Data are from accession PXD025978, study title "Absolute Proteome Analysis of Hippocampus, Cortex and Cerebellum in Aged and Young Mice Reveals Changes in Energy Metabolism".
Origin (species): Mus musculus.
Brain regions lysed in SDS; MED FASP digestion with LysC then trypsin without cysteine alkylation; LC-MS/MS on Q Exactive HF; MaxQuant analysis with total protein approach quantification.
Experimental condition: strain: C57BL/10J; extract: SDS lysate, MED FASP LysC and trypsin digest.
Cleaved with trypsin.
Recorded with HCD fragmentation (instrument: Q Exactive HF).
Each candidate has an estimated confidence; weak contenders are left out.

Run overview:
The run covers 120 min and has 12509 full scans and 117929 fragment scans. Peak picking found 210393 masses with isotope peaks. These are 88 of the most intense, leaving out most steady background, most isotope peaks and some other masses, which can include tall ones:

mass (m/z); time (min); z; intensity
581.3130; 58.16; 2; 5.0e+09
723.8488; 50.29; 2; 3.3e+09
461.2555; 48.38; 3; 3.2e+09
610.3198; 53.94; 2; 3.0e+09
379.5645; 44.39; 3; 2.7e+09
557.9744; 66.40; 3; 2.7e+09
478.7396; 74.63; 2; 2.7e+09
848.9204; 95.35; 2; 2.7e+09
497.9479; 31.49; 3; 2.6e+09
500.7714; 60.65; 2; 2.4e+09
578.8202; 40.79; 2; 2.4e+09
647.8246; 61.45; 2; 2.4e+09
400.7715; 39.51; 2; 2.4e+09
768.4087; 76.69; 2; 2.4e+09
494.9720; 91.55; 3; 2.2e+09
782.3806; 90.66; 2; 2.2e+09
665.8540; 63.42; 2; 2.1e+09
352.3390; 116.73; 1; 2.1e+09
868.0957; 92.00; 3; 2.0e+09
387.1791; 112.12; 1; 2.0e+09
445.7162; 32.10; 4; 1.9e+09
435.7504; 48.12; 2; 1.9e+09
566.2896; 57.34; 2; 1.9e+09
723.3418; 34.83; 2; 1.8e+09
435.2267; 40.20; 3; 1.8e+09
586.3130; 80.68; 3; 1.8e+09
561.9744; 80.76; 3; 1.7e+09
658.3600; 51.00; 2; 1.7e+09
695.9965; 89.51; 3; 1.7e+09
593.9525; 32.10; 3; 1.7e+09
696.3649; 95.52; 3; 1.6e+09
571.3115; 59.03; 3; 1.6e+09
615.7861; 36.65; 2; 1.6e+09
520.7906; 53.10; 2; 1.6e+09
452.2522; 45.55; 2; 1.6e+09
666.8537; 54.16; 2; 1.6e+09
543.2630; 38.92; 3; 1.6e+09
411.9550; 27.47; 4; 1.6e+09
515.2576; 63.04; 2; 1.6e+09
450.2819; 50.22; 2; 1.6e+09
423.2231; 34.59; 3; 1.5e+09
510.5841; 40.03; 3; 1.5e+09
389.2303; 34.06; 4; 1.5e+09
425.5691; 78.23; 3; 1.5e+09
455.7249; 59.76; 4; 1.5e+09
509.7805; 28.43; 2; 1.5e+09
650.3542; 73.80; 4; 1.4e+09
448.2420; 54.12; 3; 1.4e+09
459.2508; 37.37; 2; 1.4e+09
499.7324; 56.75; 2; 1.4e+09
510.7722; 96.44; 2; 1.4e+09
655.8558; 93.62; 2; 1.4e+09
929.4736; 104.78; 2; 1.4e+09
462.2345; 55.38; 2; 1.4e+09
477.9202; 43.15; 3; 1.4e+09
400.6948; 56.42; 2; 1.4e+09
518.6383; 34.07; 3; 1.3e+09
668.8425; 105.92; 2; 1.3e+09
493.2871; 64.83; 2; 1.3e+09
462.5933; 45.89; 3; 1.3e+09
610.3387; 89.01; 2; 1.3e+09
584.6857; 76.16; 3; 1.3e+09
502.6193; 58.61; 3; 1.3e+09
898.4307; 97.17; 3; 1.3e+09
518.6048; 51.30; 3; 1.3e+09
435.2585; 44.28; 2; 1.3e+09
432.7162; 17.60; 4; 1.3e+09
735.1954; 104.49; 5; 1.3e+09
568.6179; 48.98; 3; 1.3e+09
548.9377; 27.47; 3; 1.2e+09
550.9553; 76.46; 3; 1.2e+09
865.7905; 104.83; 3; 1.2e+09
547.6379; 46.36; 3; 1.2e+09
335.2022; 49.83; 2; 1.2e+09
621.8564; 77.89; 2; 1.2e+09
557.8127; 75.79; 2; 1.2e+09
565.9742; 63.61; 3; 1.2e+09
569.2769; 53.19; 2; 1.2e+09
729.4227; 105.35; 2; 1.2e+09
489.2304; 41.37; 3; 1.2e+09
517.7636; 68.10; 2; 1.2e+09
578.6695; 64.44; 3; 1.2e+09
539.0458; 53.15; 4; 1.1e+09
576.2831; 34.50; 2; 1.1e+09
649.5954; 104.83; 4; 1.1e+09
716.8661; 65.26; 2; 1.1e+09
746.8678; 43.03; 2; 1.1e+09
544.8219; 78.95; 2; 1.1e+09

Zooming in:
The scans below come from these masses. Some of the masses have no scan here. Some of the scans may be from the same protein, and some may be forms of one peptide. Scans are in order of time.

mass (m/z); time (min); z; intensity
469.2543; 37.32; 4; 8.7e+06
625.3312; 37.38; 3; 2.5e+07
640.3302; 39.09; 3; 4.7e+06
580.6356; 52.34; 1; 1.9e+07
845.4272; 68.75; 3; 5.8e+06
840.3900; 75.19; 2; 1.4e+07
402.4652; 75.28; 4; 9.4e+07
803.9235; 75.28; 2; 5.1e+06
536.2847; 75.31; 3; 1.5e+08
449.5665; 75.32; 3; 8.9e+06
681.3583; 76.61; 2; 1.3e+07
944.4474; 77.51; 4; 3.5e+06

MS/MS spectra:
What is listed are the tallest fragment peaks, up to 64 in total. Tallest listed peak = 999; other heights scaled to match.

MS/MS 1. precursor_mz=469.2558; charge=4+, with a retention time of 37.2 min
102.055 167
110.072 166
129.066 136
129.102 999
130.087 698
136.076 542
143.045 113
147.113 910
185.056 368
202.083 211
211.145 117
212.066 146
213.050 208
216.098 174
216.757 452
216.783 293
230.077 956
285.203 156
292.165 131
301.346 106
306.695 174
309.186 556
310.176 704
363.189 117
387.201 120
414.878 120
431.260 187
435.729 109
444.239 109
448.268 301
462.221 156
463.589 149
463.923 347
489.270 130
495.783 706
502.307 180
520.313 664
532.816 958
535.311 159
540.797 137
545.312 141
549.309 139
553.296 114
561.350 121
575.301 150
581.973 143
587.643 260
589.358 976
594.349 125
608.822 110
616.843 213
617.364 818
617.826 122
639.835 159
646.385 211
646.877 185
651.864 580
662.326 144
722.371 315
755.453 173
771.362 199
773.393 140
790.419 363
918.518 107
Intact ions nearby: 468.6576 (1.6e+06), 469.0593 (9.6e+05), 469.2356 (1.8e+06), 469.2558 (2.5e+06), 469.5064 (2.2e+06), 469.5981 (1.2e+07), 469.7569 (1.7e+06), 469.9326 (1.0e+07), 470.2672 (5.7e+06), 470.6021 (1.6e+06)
Possible peptides:
  LQRELEDTRVATVSEK, very likely, 90%
Explained peaks: immonium E at 102.055; y1-H2O at 129.102; y1-NH3 at 130.087; y1 at 147.113; y3 at 363.189; y9++ at 495.783; y10++ at 553.296; y15+++ at 587.643
Probable second peptide in the scan: DNIYRKPPIYK [z=3] - b2 at 230.077; y2 at 310.176; y4 at 520.313; y5 at 617.364; b5 at 662.326; b6 at 790.419

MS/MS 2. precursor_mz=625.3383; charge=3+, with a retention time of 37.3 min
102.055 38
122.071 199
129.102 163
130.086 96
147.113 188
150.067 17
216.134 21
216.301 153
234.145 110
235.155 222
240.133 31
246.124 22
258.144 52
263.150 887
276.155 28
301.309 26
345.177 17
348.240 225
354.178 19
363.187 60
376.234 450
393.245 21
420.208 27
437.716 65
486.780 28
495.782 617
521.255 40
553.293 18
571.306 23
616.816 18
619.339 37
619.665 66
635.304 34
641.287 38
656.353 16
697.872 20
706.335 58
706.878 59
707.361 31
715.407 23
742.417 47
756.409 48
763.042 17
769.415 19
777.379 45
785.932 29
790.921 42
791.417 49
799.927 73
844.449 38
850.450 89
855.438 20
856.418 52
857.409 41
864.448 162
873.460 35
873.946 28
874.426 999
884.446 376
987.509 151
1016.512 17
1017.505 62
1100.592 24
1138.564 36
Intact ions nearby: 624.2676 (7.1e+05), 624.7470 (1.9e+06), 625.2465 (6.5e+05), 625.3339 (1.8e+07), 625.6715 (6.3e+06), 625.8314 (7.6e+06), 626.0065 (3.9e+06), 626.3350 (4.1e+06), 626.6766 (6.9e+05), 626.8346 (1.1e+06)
The same neutral mass as scan 1, in a different charge state and at about the same time. Recurring here: scan 1's y1, y3, y9++ and y10++.
Possible peptides:
  LQRELEDTRVATVSEK, near certain, 99%
Explained peaks: immonium E at 102.055; y1-H2O at 129.102; y1-NH3 at 130.086; y1 at 147.113; y2-H2O at 258.144; y2 at 276.155; y3-H2O at 345.177; y3 at 363.187; y9-H2O++ at 486.780; y9++ at 495.782; y10++ at 553.293; b9++ at 571.306; precursor-H2O+++ at 619.339; precursor-NH3+++ at 619.665; b11++ at 656.353; b12-H2O++ at 697.872; b12++ at 706.878; b13++ at 756.409; b6 at 769.415; b14-H2O++ at 790.921; b14-NH3++ at 791.417; b14++ at 799.927; b15-H2O++ at 855.438; b15++ at 864.448; b7 at 884.446

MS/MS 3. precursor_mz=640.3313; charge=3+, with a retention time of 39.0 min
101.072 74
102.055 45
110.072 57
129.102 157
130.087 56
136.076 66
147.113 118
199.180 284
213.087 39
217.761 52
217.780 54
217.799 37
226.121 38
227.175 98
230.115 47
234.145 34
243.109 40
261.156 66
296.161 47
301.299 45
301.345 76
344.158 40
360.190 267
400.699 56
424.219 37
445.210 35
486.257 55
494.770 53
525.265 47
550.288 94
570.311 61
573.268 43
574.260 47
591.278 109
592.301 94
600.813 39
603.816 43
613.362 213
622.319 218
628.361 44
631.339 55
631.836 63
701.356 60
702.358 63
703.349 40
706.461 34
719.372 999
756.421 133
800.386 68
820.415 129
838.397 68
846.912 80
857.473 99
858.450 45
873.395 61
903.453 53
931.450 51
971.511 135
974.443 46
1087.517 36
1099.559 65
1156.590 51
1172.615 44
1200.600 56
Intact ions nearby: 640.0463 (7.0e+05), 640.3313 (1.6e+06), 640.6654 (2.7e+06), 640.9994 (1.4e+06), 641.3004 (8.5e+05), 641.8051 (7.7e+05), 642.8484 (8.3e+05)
Possible peptides:
  ILNRMQTNQTPPTYNK, near certain, 99%
Explained peaks: immonium Q at 101.072; y1-H2O at 129.102; y1-NH3 at 130.087; immonium Y at 136.076; y1 at 147.113; a2 at 199.180; b2 at 227.175; internal QT at 230.115; internal NQ at 243.109; y2 at 261.156; internal TPP at 296.161; internal QTN at 344.158; y6++ at 360.190; y3 at 424.219; b8++ at 486.257; y4 at 525.265; b9++ at 550.288; internal PPTYN at 573.268; b10-NH3++ at 592.301; b10++ at 600.813; y5 at 622.319; b5 at 628.361; y6-H2O at 701.356; y6 at 719.372; b6 at 756.421; y7 at 820.415; y14-NH3++ at 838.397; y14++ at 846.912; b7 at 857.473; y15++ at 903.453; y8-NH3 at 931.450; b8 at 971.511; b9 at 1099.559; a10 at 1172.615; b10 at 1200.600

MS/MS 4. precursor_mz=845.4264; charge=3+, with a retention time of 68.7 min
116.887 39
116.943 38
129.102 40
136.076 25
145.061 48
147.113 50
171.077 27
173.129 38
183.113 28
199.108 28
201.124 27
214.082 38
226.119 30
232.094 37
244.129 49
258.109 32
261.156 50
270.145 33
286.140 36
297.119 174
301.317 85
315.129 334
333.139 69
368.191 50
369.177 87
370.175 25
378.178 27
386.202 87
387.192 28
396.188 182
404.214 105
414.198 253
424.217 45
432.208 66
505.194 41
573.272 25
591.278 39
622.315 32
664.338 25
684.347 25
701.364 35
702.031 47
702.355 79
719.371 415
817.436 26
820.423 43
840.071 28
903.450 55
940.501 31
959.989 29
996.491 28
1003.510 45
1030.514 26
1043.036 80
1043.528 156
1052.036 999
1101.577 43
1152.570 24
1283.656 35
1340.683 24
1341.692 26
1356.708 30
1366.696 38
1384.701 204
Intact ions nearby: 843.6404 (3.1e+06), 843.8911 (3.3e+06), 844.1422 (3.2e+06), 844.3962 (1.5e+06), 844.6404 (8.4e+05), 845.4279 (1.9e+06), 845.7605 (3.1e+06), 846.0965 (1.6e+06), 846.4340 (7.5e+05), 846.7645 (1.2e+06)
Compared with scan 3, the neutral mass is about 615.29 Da heavier. The peaks in common include that scan's y1, y2, y3, y5, y6, y7 and y15++.
Possible peptides:
  SGSTVPSILNRMQTNQTPPTYNK, near certain, 99%
Explained peaks: y1-H2O at 129.102; immonium Y at 136.076; b2 at 145.061; y1 at 147.113; internal TV-CO at 173.129; internal TV-H2O at 183.113; internal TP at 199.108; internal TV at 201.124; b3-H2O at 214.082; b3 at 232.094; y2-NH3 at 244.129; y2 at 261.156; b4-H2O at 315.129; b4 at 333.139; a5 at 404.214; b5-H2O at 414.198; y3 at 424.217; b5 at 432.208; y5 at 622.315; y6-H2O at 701.364; y6 at 719.371; y7 at 820.423; y15++ at 903.450; y16++ at 959.989; b19-H2O++ at 996.491; y17++ at 1003.510; y18-H2O++ at 1043.036; y18-NH3++ at 1043.528; y18++ at 1052.036; y19++ at 1101.577

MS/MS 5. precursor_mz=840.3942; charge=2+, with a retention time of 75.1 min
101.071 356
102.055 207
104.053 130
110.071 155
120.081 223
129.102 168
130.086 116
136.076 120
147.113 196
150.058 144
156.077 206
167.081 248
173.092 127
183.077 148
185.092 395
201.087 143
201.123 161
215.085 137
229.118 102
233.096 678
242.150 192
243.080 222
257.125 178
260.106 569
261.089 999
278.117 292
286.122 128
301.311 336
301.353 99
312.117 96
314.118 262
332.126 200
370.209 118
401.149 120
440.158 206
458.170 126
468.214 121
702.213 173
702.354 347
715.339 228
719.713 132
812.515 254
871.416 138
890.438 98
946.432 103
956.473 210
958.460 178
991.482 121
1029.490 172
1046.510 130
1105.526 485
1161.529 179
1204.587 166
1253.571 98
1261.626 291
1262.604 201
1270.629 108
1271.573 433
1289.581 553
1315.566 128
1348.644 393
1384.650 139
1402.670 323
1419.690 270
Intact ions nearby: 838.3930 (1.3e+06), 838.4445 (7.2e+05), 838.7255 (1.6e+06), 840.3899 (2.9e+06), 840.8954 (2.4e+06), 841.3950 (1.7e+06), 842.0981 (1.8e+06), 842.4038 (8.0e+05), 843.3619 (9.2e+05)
Possible peptides:
  EMASGVNTRIDDLQM, very likely, 90%
Explained peaks: immonium Q at 101.071; a1 at 102.055; immonium M at 104.053; y1 at 150.058; internal ID-CO at 201.123; internal ID at 229.118; a2 at 233.096; internal LQ at 242.150; b2-H2O at 243.080; y2-H2O at 260.106; b2 at 261.089; y2 at 278.117; b3-H2O at 314.118; b3 at 332.126; b4-H2O at 401.149; b5-H2O at 458.170; y7 at 890.438; b9 at 946.432; y8 at 991.482; y9 at 1105.526; y10 at 1204.587; y11 at 1261.626; b12-H2O at 1271.573; b12 at 1289.581; y12 at 1348.644; b13-H2O at 1384.650; b13 at 1402.670; y13 at 1419.690

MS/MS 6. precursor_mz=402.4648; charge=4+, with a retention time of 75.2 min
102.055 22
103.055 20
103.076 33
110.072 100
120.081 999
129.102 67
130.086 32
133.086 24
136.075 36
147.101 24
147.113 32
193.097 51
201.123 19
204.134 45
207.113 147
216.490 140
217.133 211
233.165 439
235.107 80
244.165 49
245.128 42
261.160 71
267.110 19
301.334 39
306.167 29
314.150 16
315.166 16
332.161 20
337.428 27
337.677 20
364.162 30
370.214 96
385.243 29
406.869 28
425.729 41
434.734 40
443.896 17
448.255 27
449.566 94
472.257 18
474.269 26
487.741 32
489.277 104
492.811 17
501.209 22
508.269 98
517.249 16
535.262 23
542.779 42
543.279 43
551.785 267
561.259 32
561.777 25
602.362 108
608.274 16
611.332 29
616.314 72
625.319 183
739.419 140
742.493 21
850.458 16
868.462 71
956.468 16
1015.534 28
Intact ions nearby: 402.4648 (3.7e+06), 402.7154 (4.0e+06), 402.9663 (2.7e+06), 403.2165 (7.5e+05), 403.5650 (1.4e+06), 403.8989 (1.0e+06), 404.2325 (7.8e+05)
Possible peptides:
  FLPFSFEHIREGK, near certain, 99%
Explained peaks: immonium E at 102.055; immonium H at 110.072; immonium F at 120.081; y1-H2O at 129.102; y1-NH3 at 130.086; y1 at 147.113; y2 at 204.134; internal FS-CO at 207.113; internal PF-CO at 217.133; a2 at 233.165; internal FS at 235.107; internal PF at 245.128; b2 at 261.160; internal EH at 267.110; internal PFS-H2O at 314.150; y3-H2O at 315.166; internal PFS at 332.161; y11++++ at 337.428; y11++++ iso1 at 337.677; y6++ at 370.214; y7-H2O++ at 425.729; y7++ at 434.734; y11+++ at 449.566; y4 at 489.277; internal SFEH at 501.209; y8++ at 508.269; y9-H2O++ at 542.779; y9-H2O++ iso1 at 543.279; y9++ at 551.785; y5 at 602.362; internal PFSFE at 608.274; y10-H2O++ at 616.314; y10++ at 625.319; y6 at 739.419; y7-H2O at 850.458; y7 at 868.462; y8 at 1015.534

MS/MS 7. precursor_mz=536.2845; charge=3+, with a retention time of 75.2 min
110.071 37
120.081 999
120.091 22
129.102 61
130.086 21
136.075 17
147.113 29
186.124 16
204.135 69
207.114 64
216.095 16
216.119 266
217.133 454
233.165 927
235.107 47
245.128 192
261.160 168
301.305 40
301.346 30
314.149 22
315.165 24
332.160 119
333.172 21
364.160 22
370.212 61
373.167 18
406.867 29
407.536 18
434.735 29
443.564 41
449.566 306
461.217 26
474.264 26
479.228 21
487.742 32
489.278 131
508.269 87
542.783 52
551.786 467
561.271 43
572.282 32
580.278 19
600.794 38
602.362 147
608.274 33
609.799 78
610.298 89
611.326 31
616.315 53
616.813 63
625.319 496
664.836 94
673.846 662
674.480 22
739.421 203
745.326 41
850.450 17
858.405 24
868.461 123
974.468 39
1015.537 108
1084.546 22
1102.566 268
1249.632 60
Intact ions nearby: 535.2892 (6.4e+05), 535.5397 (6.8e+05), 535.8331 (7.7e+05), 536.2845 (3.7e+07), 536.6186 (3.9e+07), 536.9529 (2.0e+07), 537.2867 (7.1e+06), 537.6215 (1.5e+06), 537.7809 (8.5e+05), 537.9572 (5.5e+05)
Same neutral mass as scan 6, in a different charge state and at about the same time. Shared peaks include that scan's y6++, y7, y7++, y8, y8++, y9++, y10++ and y11+++.
Possible peptides:
  FLPFSFEHIREGK, near certain, 99%
Explained peaks: immonium H at 110.071; immonium F at 120.081; y1-H2O at 129.102; y1-NH3 at 130.086; y1 at 147.113; y2-H2O at 186.124; y2 at 204.135; internal FS-CO at 207.114; internal PF-CO at 217.133; a2 at 233.165; internal FS at 235.107; internal PF at 245.128; b2 at 261.160; internal PFS-H2O at 314.149; y3-H2O at 315.165; internal PFS at 332.160; y6++ at 370.212; y7++ at 434.735; y11+++ at 449.566; internal PFSF at 479.228; y4 at 489.278; y8++ at 508.269; y9-H2O++ at 542.783; y9++ at 551.786; y5 at 602.362; internal PFSFE at 608.274; y10-H2O++ at 616.315; y10-H2O++ iso1 at 616.813; y10++ at 625.319; y11-H2O++ at 664.836; y11++ at 673.846; y6 at 739.421; internal PFSFEH at 745.326; y7-H2O at 850.450; y7 at 868.461; y8 at 1015.537; y9-H2O at 1084.546; y9 at 1102.566; y10 at 1249.632

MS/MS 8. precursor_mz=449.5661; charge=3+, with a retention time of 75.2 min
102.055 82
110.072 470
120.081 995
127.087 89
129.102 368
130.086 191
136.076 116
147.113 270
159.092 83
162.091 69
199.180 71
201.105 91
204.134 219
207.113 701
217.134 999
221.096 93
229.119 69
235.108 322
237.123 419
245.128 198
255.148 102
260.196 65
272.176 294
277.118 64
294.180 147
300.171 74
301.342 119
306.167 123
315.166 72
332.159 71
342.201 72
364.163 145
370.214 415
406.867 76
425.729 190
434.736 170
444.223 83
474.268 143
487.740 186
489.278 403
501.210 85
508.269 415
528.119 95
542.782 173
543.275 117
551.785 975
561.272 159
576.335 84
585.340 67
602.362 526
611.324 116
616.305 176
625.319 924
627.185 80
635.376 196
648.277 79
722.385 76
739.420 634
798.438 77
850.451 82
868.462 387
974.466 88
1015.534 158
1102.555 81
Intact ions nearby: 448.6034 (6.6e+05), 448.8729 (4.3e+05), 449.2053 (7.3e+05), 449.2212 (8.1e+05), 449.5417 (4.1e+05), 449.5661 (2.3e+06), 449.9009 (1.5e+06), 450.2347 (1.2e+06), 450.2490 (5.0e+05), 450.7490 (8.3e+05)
Against scan 6, the neutral mass is about 260.15 Da lighter. Shared peaks include scan 6's y6, y6++, y7, y7++, y8, y8++, y9++ and y10++.
Possible peptides:
  PFSFEHIREGK, near certain, 99%
Explained peaks: immonium E at 102.055; immonium H at 110.072; immonium F at 120.081; y1-H2O at 129.102; y1-NH3 at 130.086; y1 at 147.113; y2 at 204.134; internal FS-CO at 207.113; a2 at 217.134; internal FS at 235.108; b2 at 245.128; internal FE at 277.118; y3-H2O at 315.166; b3 at 332.159; b6-H2O++ at 364.163; y6++ at 370.214; y7-H2O++ at 425.729; y7++ at 434.736; y4 at 489.278; internal SFEH at 501.210; y8++ at 508.269; y9-H2O++ at 542.782; y9-NH3++ at 543.275; y9++ at 551.785; y5-NH3 at 585.340; y5 at 602.362; y10++ at 625.319; y6 at 739.420; y7-H2O at 850.451; y7 at 868.462; y8 at 1015.534; y9 at 1102.555

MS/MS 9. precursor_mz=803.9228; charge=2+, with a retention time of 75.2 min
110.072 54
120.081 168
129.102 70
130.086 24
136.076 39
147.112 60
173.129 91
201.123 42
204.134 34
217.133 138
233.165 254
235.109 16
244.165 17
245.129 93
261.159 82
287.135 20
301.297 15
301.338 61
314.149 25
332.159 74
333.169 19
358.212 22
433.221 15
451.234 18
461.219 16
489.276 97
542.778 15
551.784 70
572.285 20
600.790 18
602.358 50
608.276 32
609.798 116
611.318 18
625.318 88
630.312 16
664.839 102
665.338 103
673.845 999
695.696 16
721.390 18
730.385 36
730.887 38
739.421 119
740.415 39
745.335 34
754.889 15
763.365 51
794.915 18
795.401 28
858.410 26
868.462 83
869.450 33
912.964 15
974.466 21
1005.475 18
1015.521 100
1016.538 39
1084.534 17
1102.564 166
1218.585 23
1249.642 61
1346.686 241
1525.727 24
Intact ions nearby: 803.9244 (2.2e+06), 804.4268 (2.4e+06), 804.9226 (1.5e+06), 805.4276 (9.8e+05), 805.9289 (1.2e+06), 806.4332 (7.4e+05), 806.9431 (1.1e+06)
The same neutral mass as scan 7, in a different charge state and at about the same time. Shared peaks include that scan's y6, y7, y8, y9, y9++, y10, y10++ and y11++.
Possible peptides:
  FLPFSFEHIREGK, near certain, 99%
Explained peaks: immonium H at 110.072; immonium F at 120.081; y1-H2O at 129.102; y1-NH3 at 130.086; y1 at 147.112; y2 at 204.134; internal PF-CO at 217.133; a2 at 233.165; internal FS at 235.109; internal PF at 245.129; b2 at 261.159; internal PFS-H2O at 314.149; internal PFS at 332.159; b3 at 358.212; y4 at 489.276; y9-H2O++ at 542.778; y9++ at 551.784; y5 at 602.358; y10++ at 625.318; y11-H2O++ at 664.839; y11-NH3++ at 665.338; y11++ at 673.845; y12-H2O++ at 721.390; y12++ at 730.385; y12++ iso1 at 730.887; y6 at 739.421; precursor-H2O++ at 794.915; precursor-NH3++ at 795.401; y7 at 868.462; b8 at 1005.475; y8 at 1015.521; y9 at 1102.564; y10 at 1249.642; y11 at 1346.686

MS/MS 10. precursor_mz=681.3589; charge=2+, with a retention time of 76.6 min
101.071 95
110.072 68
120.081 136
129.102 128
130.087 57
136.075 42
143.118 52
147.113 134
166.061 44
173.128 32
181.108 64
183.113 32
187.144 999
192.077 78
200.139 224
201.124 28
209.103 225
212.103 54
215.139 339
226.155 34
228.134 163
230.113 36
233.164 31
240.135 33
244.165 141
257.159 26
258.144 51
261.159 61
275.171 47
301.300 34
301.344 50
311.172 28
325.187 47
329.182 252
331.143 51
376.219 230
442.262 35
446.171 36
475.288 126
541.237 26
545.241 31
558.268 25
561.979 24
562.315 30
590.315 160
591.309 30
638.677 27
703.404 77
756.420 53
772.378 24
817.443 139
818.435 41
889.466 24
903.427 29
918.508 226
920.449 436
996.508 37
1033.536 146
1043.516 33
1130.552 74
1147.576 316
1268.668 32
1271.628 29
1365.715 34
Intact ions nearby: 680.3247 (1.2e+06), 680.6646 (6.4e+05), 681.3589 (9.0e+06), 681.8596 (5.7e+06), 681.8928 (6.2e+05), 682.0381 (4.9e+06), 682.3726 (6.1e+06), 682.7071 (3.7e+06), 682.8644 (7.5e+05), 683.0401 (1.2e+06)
Possible peptides:
  TLNLCNIDVTQK, near certain, 99%
Explained peaks: immonium Q at 101.071; y1-H2O at 129.102; y1-NH3 at 130.087; y1 at 147.113; internal VT-CO at 173.128; internal VT-H2O at 183.113; a2 at 187.144; internal LN-CO at 200.139; internal VT at 201.124; internal TQ-H2O at 212.103; b2 at 215.139; internal LN at 228.134; internal TQ at 230.113; y2-H2O at 257.159; y2-NH3 at 258.144; y2 at 275.171; b3-H2O at 311.172; b3 at 329.182; internal NLC at 331.143; y3 at 376.219; b4 at 442.262; internal CNID at 446.171; y4 at 475.288; y5 at 590.315; y6 at 703.404; y7 at 817.443; y8-NH3 at 903.427; y8 at 920.449; y9 at 1033.536; y10-NH3 at 1130.552; y10 at 1147.576

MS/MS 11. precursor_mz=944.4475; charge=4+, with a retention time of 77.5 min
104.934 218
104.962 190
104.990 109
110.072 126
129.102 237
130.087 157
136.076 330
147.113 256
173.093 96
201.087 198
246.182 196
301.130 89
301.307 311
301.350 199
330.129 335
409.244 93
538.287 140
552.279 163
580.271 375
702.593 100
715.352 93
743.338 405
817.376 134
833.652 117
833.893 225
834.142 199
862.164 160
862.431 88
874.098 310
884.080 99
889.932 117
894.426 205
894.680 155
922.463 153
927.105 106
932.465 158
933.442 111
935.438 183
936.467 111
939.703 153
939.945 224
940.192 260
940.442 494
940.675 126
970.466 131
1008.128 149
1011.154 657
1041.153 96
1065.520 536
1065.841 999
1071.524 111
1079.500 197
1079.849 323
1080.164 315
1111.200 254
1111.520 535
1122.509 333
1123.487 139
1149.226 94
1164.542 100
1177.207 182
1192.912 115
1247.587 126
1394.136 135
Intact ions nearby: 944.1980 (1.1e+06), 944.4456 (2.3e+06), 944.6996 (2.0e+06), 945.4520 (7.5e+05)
Possible peptides:
  AEELHYPQGEHRADYDREALLGVQEDVDEYVK with an M+1 precursor, likely, 65%
  AEELHYPQGEHRADYDREALLGVQ(+0.98)EDVDEYVK, long shot, 20%
Either deamidation, or the instrument picked a heavier isotope.
Explained peaks (top candidate): immonium H at 110.072; y1-H2O at 129.102; y1-NH3 at 130.087; immonium Y at 136.076; y1 at 147.113; a2 at 173.093; b2 at 201.087; y2 at 246.182; internal HY at 301.130; b3 at 330.129; y3 at 409.244; y4 at 538.287; a5 at 552.279; b5 at 580.271; b6 at 743.338; b14++ at 817.376; y22+++ at 874.098; b23+++ at 884.080; precursor-H2O++++ at 939.703; precursor-NH3++++ at 939.945; precursor-NH3++++ iso1 at 940.192; precursor-NH3++++ iso2 at 940.442; b26+++ at 1008.128; y26+++ at 1011.154; b27+++ at 1041.153; y27+++ at 1065.520; b28+++ at 1079.500; y28+++ at 1111.200; b29+++ at 1122.509; b21++ at 1247.587

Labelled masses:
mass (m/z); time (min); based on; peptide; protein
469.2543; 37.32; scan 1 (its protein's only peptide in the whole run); LQRELEDTRVATVSEK; Clip1 (rests on one peptide)
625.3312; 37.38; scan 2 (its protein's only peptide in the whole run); LQRELEDTRVATVSEK; Clip1 (rests on one peptide)
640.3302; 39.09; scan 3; ILNRMQTNQTPPTYNK; Atp6v0a1
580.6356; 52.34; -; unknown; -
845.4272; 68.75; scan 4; SGSTVPSILNRMQTNQTPPTYNK; Atp6v0a1
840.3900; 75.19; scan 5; EMASGVNTRIDDLQM; Atp6v0a1
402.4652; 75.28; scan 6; FLPFSFEHIREGK; Atp6v0a1
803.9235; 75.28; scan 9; FLPFSFEHIREGK; Atp6v0a1
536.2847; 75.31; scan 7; FLPFSFEHIREGK; Atp6v0a1
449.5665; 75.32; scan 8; PFSFEHIREGK; Atp6v0a1
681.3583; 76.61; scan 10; TLNLCNIDVTQK; Atp6v0a1
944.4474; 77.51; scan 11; AEELHYPQGEHRADYDREALLGVQEDVDEYVK with an M+1 precursor (uncertain); Rcn2

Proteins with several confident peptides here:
- Scans 3, 4, 5, 6, 7, 8, 9 and 10: 6 peptides of V-type proton ATPase 116 kDa subunit a 1 (Atp6v0a1, Q9Z1G4). These scans cover residues 263-277, 313-324, 351-373 and 824-836 of its 839 residues.